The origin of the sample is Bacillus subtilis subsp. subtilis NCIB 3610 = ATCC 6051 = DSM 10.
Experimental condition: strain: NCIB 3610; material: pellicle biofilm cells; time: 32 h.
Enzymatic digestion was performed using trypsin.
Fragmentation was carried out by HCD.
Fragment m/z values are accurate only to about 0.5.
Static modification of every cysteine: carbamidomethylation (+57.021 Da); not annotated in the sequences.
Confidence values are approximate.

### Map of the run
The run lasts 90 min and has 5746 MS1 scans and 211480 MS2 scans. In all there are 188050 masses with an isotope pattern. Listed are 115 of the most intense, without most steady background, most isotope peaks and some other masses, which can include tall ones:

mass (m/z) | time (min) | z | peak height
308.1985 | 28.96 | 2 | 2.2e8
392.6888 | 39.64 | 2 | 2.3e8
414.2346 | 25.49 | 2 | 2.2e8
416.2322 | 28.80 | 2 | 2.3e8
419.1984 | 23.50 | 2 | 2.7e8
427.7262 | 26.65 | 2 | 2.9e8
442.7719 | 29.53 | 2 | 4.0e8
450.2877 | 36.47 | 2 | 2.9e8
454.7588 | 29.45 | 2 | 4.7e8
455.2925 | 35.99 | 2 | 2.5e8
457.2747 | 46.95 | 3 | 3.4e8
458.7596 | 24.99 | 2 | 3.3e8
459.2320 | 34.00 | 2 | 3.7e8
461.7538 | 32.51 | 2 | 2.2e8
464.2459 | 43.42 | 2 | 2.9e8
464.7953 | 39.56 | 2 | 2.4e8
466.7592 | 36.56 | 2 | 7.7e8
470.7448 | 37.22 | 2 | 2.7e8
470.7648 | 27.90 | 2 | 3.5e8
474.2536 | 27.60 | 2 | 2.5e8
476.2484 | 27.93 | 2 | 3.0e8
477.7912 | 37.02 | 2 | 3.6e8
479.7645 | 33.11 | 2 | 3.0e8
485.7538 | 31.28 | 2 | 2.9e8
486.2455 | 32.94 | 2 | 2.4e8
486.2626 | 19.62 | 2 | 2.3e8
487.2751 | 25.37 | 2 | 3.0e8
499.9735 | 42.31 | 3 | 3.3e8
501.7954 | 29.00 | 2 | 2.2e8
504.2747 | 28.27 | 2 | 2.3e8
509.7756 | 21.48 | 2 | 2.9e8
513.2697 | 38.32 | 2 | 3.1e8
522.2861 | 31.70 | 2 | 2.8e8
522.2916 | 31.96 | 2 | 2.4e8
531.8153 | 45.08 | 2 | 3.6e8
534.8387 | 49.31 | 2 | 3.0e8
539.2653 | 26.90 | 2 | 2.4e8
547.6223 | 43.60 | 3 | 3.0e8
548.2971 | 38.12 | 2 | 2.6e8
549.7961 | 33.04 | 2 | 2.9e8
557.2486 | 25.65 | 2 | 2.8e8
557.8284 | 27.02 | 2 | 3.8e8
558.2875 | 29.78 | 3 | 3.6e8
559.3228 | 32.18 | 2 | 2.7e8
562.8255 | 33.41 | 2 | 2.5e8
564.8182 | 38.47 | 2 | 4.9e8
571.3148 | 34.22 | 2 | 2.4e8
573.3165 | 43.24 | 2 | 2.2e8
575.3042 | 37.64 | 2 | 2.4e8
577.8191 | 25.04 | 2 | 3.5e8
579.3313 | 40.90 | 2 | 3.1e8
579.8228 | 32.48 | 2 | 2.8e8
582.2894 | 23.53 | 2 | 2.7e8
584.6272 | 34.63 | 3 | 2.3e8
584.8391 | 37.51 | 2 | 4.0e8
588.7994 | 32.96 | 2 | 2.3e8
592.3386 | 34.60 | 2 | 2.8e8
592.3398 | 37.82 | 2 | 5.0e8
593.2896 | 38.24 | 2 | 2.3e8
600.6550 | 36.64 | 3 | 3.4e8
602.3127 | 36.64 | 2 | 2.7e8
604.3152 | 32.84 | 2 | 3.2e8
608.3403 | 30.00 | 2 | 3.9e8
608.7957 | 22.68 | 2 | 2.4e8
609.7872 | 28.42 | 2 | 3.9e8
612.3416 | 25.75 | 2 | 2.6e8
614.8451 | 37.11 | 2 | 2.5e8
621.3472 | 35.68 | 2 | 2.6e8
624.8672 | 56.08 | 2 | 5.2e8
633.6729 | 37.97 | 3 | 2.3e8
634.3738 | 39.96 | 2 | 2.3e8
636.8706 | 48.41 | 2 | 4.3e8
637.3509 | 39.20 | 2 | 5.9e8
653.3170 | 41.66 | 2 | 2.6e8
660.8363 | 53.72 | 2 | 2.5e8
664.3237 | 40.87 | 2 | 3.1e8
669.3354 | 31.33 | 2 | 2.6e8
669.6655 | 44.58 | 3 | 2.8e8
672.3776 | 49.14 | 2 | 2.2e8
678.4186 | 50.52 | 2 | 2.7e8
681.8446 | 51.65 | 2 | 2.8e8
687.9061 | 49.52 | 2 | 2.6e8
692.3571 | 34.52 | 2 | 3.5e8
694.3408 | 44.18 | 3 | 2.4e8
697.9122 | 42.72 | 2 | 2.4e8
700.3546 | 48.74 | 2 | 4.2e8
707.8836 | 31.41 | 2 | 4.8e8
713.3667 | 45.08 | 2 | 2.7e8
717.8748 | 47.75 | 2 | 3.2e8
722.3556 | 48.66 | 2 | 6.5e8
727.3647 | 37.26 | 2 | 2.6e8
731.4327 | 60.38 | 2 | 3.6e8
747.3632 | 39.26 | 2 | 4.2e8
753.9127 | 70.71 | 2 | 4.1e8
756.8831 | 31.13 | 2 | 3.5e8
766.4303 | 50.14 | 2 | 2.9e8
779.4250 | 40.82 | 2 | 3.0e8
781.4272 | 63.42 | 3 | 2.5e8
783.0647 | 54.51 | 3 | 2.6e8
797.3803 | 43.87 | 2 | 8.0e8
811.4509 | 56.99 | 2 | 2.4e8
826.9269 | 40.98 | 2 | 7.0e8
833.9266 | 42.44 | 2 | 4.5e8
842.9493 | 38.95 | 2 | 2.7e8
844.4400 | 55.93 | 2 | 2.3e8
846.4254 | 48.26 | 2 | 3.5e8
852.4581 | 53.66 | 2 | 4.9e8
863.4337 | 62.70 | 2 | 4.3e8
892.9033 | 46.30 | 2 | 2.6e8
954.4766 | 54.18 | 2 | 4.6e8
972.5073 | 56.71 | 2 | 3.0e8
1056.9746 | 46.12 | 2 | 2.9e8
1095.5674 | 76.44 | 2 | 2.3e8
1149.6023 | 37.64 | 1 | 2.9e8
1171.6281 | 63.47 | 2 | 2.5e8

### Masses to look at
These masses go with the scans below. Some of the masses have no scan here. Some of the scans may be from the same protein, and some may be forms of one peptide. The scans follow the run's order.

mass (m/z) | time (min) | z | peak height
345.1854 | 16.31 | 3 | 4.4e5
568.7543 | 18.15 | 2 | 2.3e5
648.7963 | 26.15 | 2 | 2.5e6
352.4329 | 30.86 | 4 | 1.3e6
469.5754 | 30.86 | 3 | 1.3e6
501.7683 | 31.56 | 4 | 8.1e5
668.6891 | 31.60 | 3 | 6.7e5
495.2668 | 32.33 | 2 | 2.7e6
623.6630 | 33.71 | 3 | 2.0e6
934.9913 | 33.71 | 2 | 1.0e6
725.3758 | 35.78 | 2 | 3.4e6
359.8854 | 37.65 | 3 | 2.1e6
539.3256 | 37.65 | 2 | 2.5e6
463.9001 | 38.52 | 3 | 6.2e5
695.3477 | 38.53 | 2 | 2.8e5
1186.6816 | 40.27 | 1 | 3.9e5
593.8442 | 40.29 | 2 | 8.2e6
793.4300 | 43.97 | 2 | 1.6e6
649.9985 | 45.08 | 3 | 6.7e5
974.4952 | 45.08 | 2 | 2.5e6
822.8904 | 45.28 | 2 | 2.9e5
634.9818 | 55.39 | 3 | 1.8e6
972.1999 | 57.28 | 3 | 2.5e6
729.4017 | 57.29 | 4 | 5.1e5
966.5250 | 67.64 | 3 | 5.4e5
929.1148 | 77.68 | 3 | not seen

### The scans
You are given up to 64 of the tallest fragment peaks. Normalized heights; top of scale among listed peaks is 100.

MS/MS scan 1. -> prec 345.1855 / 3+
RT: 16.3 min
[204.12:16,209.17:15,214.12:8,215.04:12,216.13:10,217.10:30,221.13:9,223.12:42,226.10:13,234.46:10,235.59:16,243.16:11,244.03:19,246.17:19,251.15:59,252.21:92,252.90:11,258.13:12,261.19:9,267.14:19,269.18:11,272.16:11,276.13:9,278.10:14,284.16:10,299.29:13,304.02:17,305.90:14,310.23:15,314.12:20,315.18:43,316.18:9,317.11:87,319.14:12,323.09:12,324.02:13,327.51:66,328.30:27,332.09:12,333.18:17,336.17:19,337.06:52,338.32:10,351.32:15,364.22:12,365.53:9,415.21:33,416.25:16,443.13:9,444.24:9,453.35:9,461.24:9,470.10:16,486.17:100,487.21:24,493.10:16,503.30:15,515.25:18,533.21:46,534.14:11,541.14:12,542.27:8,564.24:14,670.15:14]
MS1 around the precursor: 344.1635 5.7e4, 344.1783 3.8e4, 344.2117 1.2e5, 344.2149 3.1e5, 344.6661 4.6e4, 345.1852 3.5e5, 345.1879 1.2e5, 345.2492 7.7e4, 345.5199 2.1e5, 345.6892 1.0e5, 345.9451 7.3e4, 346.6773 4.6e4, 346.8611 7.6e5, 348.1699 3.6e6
Peptide: HLIEAHEGK - 99%
Assignments: 204.12 [y2], 333.18 [y3], 235.59 [y4(2+)], 251.15 [b2], 364.22 [b3], 564.24 [b5], 351.32 [b6(2+)], 223.12 [a2]

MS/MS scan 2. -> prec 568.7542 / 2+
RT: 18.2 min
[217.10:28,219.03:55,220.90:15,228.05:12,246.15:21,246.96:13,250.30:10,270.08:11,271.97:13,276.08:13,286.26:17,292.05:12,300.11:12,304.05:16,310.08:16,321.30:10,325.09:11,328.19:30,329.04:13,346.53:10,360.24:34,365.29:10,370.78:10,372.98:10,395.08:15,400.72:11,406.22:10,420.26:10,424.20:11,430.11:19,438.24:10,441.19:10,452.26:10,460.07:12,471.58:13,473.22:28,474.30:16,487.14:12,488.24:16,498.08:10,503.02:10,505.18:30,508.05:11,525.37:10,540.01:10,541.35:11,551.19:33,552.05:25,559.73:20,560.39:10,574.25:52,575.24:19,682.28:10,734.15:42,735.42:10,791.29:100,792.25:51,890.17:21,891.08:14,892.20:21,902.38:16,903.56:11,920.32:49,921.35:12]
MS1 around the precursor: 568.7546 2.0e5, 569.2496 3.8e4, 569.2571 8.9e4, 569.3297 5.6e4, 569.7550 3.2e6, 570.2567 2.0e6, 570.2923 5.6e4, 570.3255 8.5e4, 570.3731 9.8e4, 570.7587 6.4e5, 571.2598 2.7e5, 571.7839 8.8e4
Peptide: DTEGCTINAR - 99%
Assignments: 246.15 [y2], 360.24 [y3], 473.22 [y4], 574.25 [y5], 734.15 [y6], 791.29 [y7], 920.32 [y8], 217.10 [b2], 228.05 [y2-18], 328.19 [b3-18], 559.73 [p-18(2+)], 575.24 [y5 isotope], 792.25 [y7 isotope], 921.35 [y8 isotope]

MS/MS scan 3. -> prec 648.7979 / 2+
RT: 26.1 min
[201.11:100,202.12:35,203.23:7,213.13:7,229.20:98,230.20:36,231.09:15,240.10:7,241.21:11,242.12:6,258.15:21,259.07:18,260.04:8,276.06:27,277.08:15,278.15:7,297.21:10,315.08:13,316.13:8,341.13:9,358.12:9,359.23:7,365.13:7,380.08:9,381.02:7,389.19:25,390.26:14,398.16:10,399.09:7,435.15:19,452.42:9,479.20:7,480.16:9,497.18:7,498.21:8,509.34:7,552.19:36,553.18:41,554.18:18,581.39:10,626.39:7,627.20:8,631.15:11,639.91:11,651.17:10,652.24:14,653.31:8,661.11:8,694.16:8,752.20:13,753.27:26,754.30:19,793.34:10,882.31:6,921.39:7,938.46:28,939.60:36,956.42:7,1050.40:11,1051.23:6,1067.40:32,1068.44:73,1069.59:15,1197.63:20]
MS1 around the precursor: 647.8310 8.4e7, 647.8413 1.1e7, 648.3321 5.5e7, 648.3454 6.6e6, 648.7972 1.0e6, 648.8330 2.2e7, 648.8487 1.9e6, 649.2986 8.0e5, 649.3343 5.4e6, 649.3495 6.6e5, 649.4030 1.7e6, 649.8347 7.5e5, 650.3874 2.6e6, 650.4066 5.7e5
Peptide: DPQYVSGDPYR - 35%
Assignments: 435.15 [y3], 694.16 [y6], 793.34 [y7], 956.42 [y8], 213.13 [b2], 341.13 [b3], 938.46 [y8-18], 639.91 [p-18(2+)]

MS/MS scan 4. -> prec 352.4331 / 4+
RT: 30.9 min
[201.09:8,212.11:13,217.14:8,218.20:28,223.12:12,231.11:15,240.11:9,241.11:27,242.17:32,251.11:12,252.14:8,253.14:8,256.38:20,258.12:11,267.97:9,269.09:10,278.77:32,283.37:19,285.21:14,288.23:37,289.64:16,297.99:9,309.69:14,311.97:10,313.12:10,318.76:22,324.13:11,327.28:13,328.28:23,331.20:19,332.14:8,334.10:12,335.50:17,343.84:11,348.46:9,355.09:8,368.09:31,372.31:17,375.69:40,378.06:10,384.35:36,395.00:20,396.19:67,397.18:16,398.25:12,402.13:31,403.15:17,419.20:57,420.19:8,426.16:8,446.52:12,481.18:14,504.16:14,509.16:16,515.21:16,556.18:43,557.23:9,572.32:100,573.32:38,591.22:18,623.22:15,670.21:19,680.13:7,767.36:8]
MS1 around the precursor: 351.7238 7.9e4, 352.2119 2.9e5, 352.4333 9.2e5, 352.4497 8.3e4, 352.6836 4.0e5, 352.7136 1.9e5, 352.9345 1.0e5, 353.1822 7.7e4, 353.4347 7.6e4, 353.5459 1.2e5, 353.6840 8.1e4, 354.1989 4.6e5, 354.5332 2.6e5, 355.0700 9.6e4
Peptide: QFHINPNHMLR - 99%
Assignments: 288.23 [y2], 419.20 [y3], 556.18 [y4], 278.77 [y4(2+)], 670.21 [y5], 767.36 [y6], 384.35 [y6(2+)], 426.16 [b7(2+)], 509.16 [b4-17], 420.19 [y3 isotope], 557.23 [y4 isotope]

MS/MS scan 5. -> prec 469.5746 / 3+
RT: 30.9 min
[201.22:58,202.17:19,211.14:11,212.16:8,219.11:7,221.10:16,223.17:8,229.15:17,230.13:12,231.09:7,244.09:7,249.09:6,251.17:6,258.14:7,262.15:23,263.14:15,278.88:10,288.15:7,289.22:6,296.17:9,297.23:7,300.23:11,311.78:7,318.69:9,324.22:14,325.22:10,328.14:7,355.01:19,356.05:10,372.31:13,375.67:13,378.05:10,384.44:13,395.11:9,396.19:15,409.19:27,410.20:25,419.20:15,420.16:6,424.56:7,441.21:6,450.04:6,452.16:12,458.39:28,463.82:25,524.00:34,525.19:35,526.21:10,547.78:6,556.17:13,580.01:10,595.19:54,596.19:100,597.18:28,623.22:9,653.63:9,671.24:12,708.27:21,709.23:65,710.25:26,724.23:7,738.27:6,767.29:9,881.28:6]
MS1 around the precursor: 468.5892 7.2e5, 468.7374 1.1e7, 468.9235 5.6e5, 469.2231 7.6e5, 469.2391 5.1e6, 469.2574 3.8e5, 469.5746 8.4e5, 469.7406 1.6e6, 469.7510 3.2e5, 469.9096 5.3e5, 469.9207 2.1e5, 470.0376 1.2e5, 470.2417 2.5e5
The same neutral mass as scan 4, in a different charge state and at about the same time. Recurring here: scan 4's y2, y3, y4, y4(2+), y6 and y6(2+).
Peptide: QFHINPNHMLR - 95%
Assignments: 288.15 [y2], 419.20 [y3], 556.17 [y4], 278.88 [y4(2+)], 767.29 [y6], 384.44 [y6(2+)], 881.28 [y7], 441.21 [y7(2+)], 378.05 [y9(3+)], 258.14 [b2-18], 395.11 [b3-18], 396.19 [b3-17], 311.78 [b5-18(2+)], 463.82 [p-18(3+)], 420.16 [y3 isotope]

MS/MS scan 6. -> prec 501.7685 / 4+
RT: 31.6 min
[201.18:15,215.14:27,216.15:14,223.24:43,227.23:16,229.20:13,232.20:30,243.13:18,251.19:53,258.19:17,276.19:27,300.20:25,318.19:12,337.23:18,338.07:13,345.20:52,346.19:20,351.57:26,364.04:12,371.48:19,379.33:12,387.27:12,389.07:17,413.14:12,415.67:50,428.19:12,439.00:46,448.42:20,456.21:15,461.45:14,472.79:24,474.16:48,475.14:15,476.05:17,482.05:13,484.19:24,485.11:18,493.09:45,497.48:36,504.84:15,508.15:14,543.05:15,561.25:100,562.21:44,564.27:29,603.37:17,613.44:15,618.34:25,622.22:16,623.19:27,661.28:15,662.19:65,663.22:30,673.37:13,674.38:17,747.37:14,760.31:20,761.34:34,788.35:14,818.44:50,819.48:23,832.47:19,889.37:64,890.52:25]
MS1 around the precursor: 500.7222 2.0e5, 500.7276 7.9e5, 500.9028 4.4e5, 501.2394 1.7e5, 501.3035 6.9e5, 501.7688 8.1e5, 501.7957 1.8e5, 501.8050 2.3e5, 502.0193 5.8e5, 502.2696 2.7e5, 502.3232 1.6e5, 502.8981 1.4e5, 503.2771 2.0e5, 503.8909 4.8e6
Compared with scan 1, the neutral mass is about 970.51 Da heavier. Recurring here: scan 1's b2, b3 and b5.
Peptide: HLIEAHEGKIDVTSELGR - 99%
Assignments: 232.20 [y2], 345.20 [y3], 474.16 [y4], 561.25 [y5], 662.19 [y6], 761.34 [y7], 251.19 [b2], 364.04 [b3], 493.09 [b4], 564.27 [b5], 508.15 [b9(2+)], 622.22 [b11(2+)], 456.21 [y4-18], 223.24 [a2], 415.67 [b7(2+) or b11(3+)], 497.48 [p-18(4+)], 475.14 [y4 isotope], 562.21 [y5 isotope], 663.22 [y6 isotope]

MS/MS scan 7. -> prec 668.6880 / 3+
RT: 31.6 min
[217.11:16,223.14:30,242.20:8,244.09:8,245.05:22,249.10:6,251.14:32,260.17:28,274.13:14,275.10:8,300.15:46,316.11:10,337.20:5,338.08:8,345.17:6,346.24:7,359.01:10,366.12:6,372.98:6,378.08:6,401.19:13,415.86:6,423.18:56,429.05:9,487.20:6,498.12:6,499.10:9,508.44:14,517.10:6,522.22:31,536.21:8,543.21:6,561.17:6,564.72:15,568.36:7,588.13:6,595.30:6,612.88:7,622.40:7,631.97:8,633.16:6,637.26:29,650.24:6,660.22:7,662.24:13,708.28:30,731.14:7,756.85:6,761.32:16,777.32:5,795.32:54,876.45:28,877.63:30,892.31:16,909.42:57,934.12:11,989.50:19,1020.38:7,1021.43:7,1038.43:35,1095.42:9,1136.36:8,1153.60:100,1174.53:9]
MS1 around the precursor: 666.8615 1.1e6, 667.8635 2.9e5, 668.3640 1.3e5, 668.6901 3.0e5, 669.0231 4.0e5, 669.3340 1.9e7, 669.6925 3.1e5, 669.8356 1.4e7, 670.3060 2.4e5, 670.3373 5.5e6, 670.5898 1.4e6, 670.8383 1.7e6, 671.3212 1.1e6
Same neutral mass as scan 6, at another charge and at about the same time. Recurring here: that scan's b2, b9(2+), b11(2+), y3, y5, y6 and y7.
Peptide: HLIEAHEGKIDVTSELGR - 99%
Assignments: 345.17 [y3], 561.17 [y5], 662.24 [y6], 761.32 [y7], 876.45 [y8], 989.50 [y9], 1174.53 [y11], 588.13 [y11(2+)], 877.63 [y16(2+)], 934.12 [y17(2+)], 251.14 [b2], 415.86 [b7(2+)], 508.44 [b9(2+)], 564.72 [b10(2+)], 622.40 [b11(2+)], 543.21 [y5-18], 346.24 [b3-18], 223.14 [a2], 536.21 [a5]

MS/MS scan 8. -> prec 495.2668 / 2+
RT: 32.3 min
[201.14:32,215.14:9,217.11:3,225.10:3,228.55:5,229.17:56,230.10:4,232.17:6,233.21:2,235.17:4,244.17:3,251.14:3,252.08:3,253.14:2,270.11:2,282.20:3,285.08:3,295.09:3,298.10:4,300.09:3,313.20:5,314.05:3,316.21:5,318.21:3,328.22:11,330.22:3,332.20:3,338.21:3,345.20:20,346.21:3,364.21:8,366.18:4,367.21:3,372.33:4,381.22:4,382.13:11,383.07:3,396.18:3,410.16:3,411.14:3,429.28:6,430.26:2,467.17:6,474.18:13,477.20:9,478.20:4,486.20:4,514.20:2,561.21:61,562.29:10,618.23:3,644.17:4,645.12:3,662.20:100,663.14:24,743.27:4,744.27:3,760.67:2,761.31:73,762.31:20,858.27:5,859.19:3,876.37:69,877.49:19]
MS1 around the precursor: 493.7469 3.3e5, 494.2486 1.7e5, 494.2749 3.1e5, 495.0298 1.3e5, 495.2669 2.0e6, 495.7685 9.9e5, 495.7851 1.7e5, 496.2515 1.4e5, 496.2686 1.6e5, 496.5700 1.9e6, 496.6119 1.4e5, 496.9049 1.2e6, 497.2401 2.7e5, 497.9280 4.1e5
Compared with scan 7, this peptide measures about 1014.52 Da lighter. Shared peaks include scan 7's y3, y5, y6, y7 and y8.
Peptide: IDVTSELGR - 99%
Assignments: 232.17 [y2], 345.20 [y3], 474.18 [y4], 561.21 [y5], 662.20 [y6], 761.31 [y7], 876.37 [y8], 229.17 [b2], 328.22 [b3], 429.28 [b4], 215.14 [y2-17], 743.27 [y7-18], 411.14 [b4-18], 201.14 [a2], 300.09 [a3], 430.26 [b4 isotope], 562.29 [y5 isotope], 663.14 [y6 isotope], 762.31 [y7 isotope], 877.49 [y8 isotope]

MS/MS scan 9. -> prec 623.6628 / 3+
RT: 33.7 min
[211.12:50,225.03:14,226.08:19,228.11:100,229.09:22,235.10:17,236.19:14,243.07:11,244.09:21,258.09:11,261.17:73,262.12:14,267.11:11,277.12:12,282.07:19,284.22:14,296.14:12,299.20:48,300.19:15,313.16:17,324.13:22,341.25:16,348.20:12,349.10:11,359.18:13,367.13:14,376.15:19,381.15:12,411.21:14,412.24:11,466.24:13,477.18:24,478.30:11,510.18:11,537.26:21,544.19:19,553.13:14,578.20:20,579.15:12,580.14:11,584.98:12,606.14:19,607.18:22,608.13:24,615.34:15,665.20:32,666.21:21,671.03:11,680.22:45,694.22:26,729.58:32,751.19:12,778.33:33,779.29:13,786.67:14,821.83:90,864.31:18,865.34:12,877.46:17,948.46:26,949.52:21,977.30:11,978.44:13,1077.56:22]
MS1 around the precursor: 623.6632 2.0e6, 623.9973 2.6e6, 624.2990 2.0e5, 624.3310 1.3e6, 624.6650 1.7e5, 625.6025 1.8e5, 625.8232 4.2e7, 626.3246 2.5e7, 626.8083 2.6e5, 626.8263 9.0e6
Peptide: VQALVSGHEGILSTTDNK - 99%
Assignments: 261.17 [y2], 376.15 [y3], 477.18 [y4], 578.20 [y5], 665.20 [y6], 778.33 [y7], 948.46 [y9], 1077.56 [y10], 680.22 [y13(2+)], 729.58 [y14(2+)], 821.83 [y16(2+)], 228.11 [b2], 299.20 [b3], 978.44 [b10], 243.07 [y2-18], 244.09 [y2-17], 211.12 [b2-17], 282.07 [b3-17], 478.30 [y4 isotope], 779.29 [y7 isotope]

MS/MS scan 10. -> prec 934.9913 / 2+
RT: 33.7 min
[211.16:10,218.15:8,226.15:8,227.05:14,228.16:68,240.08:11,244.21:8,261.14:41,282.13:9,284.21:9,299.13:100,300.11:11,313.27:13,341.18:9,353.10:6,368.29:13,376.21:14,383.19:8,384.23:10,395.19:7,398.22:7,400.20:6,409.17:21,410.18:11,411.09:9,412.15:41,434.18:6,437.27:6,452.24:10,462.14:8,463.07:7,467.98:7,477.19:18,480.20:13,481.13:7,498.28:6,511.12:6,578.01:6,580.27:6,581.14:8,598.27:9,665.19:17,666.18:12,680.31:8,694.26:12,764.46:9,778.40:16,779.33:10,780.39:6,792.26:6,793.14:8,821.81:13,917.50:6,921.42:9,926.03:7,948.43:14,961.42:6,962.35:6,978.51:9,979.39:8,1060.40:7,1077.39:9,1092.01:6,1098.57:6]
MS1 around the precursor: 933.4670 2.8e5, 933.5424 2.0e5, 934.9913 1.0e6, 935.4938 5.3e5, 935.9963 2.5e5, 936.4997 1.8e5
The same neutral mass as scan 9, in a different charge state and at about the same time. The peaks in common include scan 9's b10, y2, y3, y4, y6, y7, y9 and y10.
Peptide: VQALVSGHEGILSTTDNK - 99%
Assignments: 261.14 [y2], 376.21 [y3], 477.19 [y4], 665.19 [y6], 778.40 [y7], 948.43 [y9], 1077.39 [y10], 228.16 [b2], 299.13 [b3], 412.15 [b4], 598.27 [b6], 792.26 [b8], 921.42 [b9], 978.51 [b10], 1060.40 [y10-17], 211.16 [b2-17], 282.13 [b3-17], 395.19 [b4-17], 580.27 [b6-18], 961.42 [b10-17], 384.23 [a4], 764.46 [a8], 926.03 [p-18(2+)], 779.33 [y7 isotope]

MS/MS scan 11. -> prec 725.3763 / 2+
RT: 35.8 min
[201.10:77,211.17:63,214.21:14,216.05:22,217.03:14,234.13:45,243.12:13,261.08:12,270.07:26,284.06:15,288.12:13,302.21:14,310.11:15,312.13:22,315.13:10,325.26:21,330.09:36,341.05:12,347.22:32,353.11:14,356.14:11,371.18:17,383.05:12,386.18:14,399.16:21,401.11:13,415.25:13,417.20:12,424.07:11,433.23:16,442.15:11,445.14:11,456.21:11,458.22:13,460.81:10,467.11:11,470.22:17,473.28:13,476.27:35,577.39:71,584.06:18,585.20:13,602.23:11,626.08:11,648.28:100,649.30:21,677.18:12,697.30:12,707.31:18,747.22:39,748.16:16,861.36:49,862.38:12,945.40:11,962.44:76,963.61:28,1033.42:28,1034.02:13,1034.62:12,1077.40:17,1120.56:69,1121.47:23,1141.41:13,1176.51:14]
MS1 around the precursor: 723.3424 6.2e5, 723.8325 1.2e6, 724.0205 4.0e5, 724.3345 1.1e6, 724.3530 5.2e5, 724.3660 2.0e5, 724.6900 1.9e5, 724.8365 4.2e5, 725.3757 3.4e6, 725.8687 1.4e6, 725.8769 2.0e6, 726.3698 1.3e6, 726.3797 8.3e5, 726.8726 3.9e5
Peptide: SIESATNVATELSK - 99%
Assignments: 234.13 [y2], 347.22 [y3], 476.27 [y4], 577.39 [y5], 648.28 [y6], 747.22 [y7], 861.36 [y8], 962.44 [y9], 1033.42 [y10], 1120.56 [y11], 201.10 [b2], 330.09 [b3], 417.20 [b4], 216.05 [y2-18], 458.22 [y4-18], 945.40 [y9-17], 312.13 [b3-18], 399.16 [b4-18], 470.22 [b5-18], 302.21 [a3], 649.30 [y6 isotope], 748.16 [y7 isotope], 862.38 [y8 isotope], 963.61 [y9 isotope], 1121.47 [y11 isotope]

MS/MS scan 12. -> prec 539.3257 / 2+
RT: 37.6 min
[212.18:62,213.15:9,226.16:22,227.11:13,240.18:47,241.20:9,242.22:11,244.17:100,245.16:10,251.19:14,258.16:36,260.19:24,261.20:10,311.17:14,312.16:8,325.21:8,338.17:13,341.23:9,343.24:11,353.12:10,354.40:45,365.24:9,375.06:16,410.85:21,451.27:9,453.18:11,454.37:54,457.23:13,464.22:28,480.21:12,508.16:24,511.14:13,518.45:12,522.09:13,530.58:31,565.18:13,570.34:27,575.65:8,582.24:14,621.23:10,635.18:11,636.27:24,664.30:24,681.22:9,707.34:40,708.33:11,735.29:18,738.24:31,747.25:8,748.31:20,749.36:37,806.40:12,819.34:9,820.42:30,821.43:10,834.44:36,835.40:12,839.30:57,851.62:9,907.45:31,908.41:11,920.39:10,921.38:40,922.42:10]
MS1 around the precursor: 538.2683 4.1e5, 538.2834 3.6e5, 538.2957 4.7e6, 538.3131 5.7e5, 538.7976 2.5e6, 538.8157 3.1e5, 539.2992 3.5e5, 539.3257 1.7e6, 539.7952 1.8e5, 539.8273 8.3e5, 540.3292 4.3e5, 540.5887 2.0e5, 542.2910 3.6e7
Peptide: GISLHLNVPK - 99%
Assignments: 244.17 [y2], 343.24 [y3], 457.23 [y4], 570.34 [y5], 707.34 [y6], 354.40 [y6(2+)], 820.42 [y7], 410.85 [y7(2+)], 907.45 [y8], 454.37 [y8(2+)], 258.16 [b3], 508.16 [b5], 621.23 [b6], 735.29 [b7], 834.44 [b8], 226.16 [y2-18], 325.21 [y3-18], 240.18 [b3-18], 353.12 [b4-18], 530.58 [p-18(2+)], 708.33 [y6 isotope], 821.43 [y7 isotope], 835.40 [b8 isotope], 908.41 [y8 isotope]

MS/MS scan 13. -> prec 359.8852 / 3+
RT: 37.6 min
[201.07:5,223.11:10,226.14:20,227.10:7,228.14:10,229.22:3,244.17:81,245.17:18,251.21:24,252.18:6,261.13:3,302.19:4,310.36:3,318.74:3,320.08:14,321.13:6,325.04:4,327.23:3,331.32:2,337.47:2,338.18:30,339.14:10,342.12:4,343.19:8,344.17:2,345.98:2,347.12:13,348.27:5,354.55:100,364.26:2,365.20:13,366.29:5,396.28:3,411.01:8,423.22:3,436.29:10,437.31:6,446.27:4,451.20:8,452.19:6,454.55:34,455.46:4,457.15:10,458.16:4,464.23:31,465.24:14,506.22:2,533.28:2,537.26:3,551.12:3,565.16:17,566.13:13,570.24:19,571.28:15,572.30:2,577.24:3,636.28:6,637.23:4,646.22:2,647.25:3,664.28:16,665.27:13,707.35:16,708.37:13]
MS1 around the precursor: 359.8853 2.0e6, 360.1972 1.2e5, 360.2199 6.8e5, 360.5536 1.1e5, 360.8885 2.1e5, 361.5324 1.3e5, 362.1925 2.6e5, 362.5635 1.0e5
The same neutral mass as scan 12, in a different charge state and at about the same time. The peaks in common include that scan's y2, y4, y5, y6 and y8(2+).
Peptide: GISLHLNVPK - 99%
Assignments: 244.17 [y2], 457.15 [y4], 570.24 [y5], 707.35 [y6], 454.55 [y8(2+)], 226.14 [y2-18], 458.16 [y4 isotope]

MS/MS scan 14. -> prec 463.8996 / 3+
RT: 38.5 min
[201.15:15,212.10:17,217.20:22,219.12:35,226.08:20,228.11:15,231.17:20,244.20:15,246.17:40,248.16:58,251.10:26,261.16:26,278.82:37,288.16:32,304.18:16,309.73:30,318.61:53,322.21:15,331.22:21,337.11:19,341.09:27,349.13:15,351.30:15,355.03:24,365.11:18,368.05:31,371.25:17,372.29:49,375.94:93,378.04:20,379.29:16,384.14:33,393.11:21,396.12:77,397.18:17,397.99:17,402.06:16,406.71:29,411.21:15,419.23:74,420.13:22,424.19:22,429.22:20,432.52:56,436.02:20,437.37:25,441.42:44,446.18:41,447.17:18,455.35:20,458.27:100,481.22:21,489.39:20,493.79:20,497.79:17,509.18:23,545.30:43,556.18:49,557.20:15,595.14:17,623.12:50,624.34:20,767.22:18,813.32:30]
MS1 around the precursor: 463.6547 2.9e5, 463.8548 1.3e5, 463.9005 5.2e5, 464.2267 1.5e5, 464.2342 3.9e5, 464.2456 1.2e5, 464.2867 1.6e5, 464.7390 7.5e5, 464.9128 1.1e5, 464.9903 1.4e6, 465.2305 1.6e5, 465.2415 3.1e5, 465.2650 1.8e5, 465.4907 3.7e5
Against scan 5, this peptide measures about 17.02 Da lighter. Shared peaks include that scan's y2, y3, y4, y6(2+) and y7(2+).
Peptide: (pyro)-QFHINPNHMLR - 98%
Assignments: 288.16 [y2], 419.23 [y3], 556.18 [y4], 384.14 [y6(2+)], 441.42 [y7(2+)], 497.79 [y8(2+)], 396.12 [b3], 509.18 [b4], 368.05 [a3], 481.22 [a4], 397.18 [b3 isotope], 420.13 [y3 isotope], 557.20 [y4 isotope]

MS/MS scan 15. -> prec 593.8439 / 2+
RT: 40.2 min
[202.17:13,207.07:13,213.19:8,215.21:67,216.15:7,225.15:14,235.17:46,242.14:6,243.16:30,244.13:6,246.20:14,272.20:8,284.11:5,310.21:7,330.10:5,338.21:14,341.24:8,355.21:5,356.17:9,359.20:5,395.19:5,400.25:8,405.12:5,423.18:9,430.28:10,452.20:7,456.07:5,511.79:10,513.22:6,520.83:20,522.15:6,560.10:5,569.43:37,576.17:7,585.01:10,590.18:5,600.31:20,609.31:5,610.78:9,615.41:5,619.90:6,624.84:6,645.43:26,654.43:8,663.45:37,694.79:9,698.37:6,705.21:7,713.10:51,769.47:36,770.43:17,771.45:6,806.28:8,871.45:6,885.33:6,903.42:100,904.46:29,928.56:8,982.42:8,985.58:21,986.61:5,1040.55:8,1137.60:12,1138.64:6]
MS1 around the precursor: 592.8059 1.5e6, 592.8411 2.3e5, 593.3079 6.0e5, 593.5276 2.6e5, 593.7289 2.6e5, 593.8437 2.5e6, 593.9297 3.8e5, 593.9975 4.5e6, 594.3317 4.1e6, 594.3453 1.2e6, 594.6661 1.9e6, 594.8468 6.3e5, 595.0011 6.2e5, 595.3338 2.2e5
Peptide: NSGGTGLGLAIVK - 99%
Assignments: 246.20 [y2], 359.20 [y3], 430.28 [y4], 600.31 [y6], 713.10 [y7], 871.45 [y9], 928.56 [y10], 985.58 [y11], 202.17 [b2], 1040.55 [b12], 341.24 [y3-18], 242.14 [b3-17], 400.25 [b5-17], 585.01 [p-18(2+)], 986.61 [y11 isotope]

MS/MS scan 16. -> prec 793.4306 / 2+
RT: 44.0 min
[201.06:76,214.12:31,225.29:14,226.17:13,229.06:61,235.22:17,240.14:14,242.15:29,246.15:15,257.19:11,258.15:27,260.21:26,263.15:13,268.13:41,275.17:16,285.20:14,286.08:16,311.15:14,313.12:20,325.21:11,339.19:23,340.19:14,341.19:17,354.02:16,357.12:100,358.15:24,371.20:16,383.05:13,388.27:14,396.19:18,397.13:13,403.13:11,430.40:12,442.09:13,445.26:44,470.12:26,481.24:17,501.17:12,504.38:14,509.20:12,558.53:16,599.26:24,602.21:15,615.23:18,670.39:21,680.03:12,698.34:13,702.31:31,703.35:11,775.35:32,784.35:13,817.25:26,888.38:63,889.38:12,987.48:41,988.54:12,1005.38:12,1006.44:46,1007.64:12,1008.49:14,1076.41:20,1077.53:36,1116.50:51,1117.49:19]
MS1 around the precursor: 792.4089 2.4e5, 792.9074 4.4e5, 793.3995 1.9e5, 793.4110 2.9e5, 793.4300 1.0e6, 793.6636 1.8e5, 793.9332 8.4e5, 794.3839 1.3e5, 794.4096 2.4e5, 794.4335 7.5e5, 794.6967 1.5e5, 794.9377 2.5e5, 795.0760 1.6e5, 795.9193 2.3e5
Peptide: DIQIEVADSGIGIQK - 99%
Assignments: 275.17 [y2], 388.27 [y3], 445.26 [y4], 702.31 [y7], 817.25 [y8], 888.38 [y9], 987.48 [y10], 1116.50 [y11], 229.06 [b2], 357.12 [b3], 470.12 [b4], 599.26 [b5], 698.34 [b6], 371.20 [y3-17], 339.19 [b3-18], 201.06 [a2], 615.23 [y6 or y12(2+)], 670.39 [a6 or y13-18(2+)], 784.35 [p-18(2+)], 358.15 [b3 isotope], 703.35 [y7 isotope], 889.38 [y9 isotope], 988.54 [y10 isotope], 1117.49 [y11 isotope]

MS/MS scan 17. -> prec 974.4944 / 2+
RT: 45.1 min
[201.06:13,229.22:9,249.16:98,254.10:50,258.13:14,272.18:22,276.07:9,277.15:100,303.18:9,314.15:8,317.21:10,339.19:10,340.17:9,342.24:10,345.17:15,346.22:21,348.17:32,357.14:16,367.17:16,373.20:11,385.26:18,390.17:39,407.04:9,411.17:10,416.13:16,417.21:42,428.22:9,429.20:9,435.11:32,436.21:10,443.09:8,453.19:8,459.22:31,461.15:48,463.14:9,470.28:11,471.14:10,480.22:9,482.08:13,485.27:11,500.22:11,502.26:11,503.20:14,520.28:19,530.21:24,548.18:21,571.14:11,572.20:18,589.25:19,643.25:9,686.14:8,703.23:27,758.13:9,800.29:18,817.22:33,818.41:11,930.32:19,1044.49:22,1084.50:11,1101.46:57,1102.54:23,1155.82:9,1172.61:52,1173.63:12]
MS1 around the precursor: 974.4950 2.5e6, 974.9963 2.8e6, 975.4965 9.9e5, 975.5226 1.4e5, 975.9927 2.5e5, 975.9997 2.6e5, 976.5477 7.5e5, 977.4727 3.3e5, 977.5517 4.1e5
Peptide: YLASLLDAGNLNNQANEK - 99%
Assignments: 276.07 [y2], 390.17 [y3], 461.15 [y4], 589.25 [y5], 703.23 [y6], 817.22 [y7], 930.32 [y8], 1044.49 [y9], 1101.46 [y10], 1172.61 [y11], 277.15 [b2], 348.17 [b3], 435.11 [b4], 548.18 [b5], 258.13 [y2-18], 572.20 [y5-17], 800.29 [y7-17], 417.21 [b4-18], 530.21 [b5-18], 643.25 [b6-18], 249.16 [a2], 520.28 [a5], 436.21 [b4 isotope], 818.41 [y7 isotope], 1102.54 [y10 isotope], 1173.63 [y11 isotope]

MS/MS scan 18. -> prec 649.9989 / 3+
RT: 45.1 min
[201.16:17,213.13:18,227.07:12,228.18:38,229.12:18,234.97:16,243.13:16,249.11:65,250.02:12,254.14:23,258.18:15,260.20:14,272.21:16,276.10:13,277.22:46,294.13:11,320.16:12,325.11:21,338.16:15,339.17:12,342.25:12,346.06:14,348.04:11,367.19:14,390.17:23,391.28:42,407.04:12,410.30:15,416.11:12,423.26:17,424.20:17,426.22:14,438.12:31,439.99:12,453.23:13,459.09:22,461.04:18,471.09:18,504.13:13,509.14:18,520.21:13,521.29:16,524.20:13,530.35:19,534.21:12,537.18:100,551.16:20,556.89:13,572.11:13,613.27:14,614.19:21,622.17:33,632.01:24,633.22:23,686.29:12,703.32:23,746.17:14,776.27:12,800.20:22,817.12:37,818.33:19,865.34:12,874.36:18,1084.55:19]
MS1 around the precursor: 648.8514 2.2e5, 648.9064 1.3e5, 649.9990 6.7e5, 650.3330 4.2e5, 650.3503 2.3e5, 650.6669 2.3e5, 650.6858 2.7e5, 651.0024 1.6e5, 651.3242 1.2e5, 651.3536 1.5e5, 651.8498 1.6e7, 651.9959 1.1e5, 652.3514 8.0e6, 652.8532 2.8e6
The same neutral mass as scan 17, at another charge and at about the same time. Shared peaks include scan 17's b2, b3, y2, y3, y4, y6 and y7.
Peptide: YLASLLDAGNLNNQANEK - 99%
Assignments: 276.10 [y2], 390.17 [y3], 461.04 [y4], 703.32 [y6], 817.12 [y7], 551.16 [y10(2+)], 277.22 [b2], 348.04 [b3], 776.27 [b7], 258.18 [y2-18], 686.29 [y6-17], 530.35 [b5-18], 249.11 [a2], 320.16 [a3]

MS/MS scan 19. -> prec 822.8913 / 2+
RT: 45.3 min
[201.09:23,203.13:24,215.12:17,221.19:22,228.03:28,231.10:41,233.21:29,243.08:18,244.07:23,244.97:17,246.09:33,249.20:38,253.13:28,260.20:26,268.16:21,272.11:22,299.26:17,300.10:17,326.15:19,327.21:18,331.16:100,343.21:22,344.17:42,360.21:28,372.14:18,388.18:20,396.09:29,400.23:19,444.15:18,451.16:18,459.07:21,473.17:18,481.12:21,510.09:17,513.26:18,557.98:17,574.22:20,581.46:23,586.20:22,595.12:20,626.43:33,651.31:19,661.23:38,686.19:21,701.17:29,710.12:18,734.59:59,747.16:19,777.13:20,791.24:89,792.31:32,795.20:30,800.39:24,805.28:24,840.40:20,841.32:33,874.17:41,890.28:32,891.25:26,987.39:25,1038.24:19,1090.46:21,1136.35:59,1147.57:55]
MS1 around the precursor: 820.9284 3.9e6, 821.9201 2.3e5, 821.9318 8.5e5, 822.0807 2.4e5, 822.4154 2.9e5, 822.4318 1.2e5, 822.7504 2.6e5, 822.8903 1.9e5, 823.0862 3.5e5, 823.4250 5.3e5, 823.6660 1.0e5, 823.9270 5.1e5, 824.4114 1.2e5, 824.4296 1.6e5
Relative to scan 2, the neutral mass is about 508.27 Da heavier. Recurring here: scan 2's y2, y3, y4, y5, y6 and y7.
Peptide: FTIFDTEGCTINAR - 99%
Assignments: 246.09 [y2], 360.21 [y3], 473.17 [y4], 574.22 [y5], 734.59 [y6], 791.24 [y7], 1136.35 [y10], 249.20 [b2], 228.03 [y2-18], 343.21 [y3-17], 231.10 [b2-18], 344.17 [b3-18], 221.19 [a2], 481.12 [a4], 792.31 [y7 isotope]

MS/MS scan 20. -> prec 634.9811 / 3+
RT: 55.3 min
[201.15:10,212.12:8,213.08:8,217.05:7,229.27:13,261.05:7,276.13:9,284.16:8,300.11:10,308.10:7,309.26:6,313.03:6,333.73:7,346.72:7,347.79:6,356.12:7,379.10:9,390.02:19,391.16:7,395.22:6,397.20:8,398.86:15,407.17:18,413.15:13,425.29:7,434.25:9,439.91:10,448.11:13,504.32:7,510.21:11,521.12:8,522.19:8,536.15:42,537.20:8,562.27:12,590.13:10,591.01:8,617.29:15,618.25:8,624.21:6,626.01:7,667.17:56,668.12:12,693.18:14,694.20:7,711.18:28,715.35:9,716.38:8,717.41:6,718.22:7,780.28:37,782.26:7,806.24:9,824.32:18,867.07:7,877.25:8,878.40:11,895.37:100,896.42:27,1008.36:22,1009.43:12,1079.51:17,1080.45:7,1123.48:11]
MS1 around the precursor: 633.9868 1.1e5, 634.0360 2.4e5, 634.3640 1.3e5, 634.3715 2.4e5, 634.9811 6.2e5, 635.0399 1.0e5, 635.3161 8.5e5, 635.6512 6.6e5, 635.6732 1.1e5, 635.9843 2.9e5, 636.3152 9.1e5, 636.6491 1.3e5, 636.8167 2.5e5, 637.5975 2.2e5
Peptide: LGHAMNSLAIDLMEMTR - 99%
Assignments: 276.13 [y2], 407.17 [y3], 536.15 [y4], 667.17 [y5], 780.28 [y6], 1079.51 [y9], 867.07 [y15(2+)], 308.10 [b3], 379.10 [b4], 510.21 [b5], 624.21 [b6], 711.18 [b7], 356.12 [b7(2+)], 824.32 [b8], 413.15 [b8(2+)], 1123.48 [b11], 562.27 [b11(2+)], 693.18 [b7-18], 448.11 [b9(2+) or y7(2+)], 877.25 [y7-18 or b9-18], 1008.36 [y8 or b10], 537.20 [y4 isotope], 668.12 [y5 isotope], 1080.45 [y9 isotope]

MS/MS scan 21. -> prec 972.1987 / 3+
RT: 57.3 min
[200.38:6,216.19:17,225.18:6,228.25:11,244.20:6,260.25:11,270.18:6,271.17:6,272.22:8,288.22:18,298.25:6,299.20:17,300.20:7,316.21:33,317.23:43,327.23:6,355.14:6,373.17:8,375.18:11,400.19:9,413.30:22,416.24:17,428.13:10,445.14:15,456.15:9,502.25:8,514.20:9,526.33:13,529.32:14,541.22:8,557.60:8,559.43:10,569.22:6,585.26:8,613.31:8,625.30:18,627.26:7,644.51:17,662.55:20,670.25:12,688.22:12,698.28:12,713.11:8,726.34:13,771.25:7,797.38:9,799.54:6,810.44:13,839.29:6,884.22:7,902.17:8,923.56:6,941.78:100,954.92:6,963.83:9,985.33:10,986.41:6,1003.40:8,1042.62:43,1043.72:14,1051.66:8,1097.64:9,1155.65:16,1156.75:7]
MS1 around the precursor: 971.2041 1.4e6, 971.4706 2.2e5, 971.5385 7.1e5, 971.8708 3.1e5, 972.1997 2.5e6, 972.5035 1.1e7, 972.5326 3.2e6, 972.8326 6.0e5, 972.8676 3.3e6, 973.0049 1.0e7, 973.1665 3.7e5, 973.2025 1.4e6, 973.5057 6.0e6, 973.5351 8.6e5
Peptide: QVFLNLVNNALTYTPEGGSVAINVKPR - 90%
Assignments: 272.22 [y2], 400.19 [y3], 613.31 [y5], 726.34 [y6], 1097.64 [y11], 662.55 [y13(2+)], 713.11 [y14(2+)], 625.30 [y18(3+)], 228.25 [b2], 375.18 [b3], 1042.62 [b9], 585.26 [b5-17], 797.38 [y7 or b7-17], 1043.72 [b9 isotope]

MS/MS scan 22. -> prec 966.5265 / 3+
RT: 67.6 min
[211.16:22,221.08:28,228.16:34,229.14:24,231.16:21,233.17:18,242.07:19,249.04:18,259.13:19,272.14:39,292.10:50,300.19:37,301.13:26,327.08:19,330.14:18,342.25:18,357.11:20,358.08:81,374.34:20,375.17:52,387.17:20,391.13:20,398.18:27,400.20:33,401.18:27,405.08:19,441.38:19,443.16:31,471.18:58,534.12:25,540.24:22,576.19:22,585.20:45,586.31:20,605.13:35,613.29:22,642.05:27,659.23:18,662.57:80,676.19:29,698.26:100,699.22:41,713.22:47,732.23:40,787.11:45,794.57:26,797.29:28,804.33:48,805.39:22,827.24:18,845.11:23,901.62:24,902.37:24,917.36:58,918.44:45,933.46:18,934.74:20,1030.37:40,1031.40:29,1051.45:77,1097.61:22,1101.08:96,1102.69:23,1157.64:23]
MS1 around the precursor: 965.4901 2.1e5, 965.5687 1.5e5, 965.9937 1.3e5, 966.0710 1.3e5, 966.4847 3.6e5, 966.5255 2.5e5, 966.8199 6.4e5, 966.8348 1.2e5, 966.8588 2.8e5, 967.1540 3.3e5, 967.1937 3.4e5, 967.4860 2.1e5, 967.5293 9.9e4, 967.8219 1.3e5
Against scan 21, the neutral mass is about 17.02 Da lighter. Shared peaks include that scan's y2, y3, y5, y11, y13(2+) and y14(2+). Moved by the same mass: scan 21's b2 to 211.16, b3 to 358.08.
Peptide: (pyro)-QVFLNLVNNALTYTPEGGSVAINVKPR - 99%
Assignments: 272.14 [y2], 400.20 [y3], 613.29 [y5], 1097.61 [y11], 662.57 [y13(2+)], 713.22 [y14(2+)], 794.57 [y15(2+)], 845.11 [y16(2+)], 901.62 [y17(2+)], 1101.08 [y21(2+)], 211.16 [b2], 358.08 [b3], 471.18 [b4], 585.20 [b5], 698.26 [b6], 330.14 [a3], 797.29 [b7 or y7], 1051.45 [y20(2+) or b20(2+)], 586.31 [b5 isotope], 699.22 [b6 isotope]

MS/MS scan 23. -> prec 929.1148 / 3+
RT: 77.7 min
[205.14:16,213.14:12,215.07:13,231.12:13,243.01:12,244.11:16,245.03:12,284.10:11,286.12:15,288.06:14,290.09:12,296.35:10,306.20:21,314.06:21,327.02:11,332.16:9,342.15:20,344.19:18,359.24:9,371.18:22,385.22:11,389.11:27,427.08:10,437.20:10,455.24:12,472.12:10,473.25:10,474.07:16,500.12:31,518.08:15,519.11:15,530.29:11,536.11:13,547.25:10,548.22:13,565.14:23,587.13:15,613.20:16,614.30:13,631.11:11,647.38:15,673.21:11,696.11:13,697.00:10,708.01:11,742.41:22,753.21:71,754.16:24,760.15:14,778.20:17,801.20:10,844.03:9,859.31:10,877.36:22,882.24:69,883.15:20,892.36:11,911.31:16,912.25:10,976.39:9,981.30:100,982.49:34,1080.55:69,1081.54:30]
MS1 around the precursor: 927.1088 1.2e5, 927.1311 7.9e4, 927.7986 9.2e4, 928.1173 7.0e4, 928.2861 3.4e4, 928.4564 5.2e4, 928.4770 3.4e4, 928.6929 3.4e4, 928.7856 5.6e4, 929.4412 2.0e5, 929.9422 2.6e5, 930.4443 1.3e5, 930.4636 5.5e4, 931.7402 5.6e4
Peptide: no confident match

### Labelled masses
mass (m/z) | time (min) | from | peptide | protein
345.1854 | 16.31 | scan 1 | HLIEAHEGK | phoR
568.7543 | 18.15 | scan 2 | DTEGCTINAR | yoaW
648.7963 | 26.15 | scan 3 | DPQYVSGDPYR (only a guess) | phoR, if the peptide is right
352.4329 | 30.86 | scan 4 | QFHINPNHMLR | phoR
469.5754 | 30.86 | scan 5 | QFHINPNHMLR | phoR
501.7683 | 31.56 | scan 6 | HLIEAHEGKIDVTSELGR | phoR
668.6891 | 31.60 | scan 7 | HLIEAHEGKIDVTSELGR | phoR
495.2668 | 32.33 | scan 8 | IDVTSELGR | phoR
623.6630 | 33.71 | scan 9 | VQALVSGHEGILSTTDNK | phoR
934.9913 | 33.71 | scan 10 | VQALVSGHEGILSTTDNK | phoR
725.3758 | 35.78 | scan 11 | SIESATNVATELSK | phoR
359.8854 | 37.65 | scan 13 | GISLHLNVPK | phoR
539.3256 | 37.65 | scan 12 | GISLHLNVPK | phoR
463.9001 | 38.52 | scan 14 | (pyro)-QFHINPNHMLR | phoR
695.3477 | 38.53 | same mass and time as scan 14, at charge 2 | (pyro)-QFHINPNHMLR | phoR
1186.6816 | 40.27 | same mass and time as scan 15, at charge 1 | NSGGTGLGLAIVK | phoR
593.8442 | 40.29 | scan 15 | NSGGTGLGLAIVK | phoR
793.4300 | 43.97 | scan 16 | DIQIEVADSGIGIQK | phoR
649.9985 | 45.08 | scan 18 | YLASLLDAGNLNNQANEK | phoR
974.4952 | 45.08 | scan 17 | YLASLLDAGNLNNQANEK | phoR
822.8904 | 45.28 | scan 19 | FTIFDTEGCTINAR | yoaW
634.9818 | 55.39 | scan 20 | LGHAMNSLAIDLMEMTR | phoR
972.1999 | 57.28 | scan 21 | QVFLNLVNNALTYTPEGGSVAINVKPR | phoR
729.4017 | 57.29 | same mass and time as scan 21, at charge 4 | QVFLNLVNNALTYTPEGGSVAINVKPR | phoR
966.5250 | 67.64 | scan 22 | (pyro)-QVFLNLVNNALTYTPEGGSVAINVKPR | phoR
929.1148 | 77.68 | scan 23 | unknown | -

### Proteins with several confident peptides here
- Scans 1, 4, 5, 6, 7, 8, 9, 10, 11, 12, 13, 14, 15, 16, 17, 18, 20, 21 and 22: 12 peptides of Alkaline phosphatase synthesis sensor protein PhoR (phoR, P23545). These scans cover residues 49-66, 102-119, 180-193, 211-227, 266-276, 447-456, 470-496, 499-513 and 533-563 of its 579 residues. Scan 3 may belong here too.
- Scans 2 and 19: 2 peptides of Uncharacterized protein YoaW (yoaW, O34541). These scans cover residues 63-76 of its 143 residues.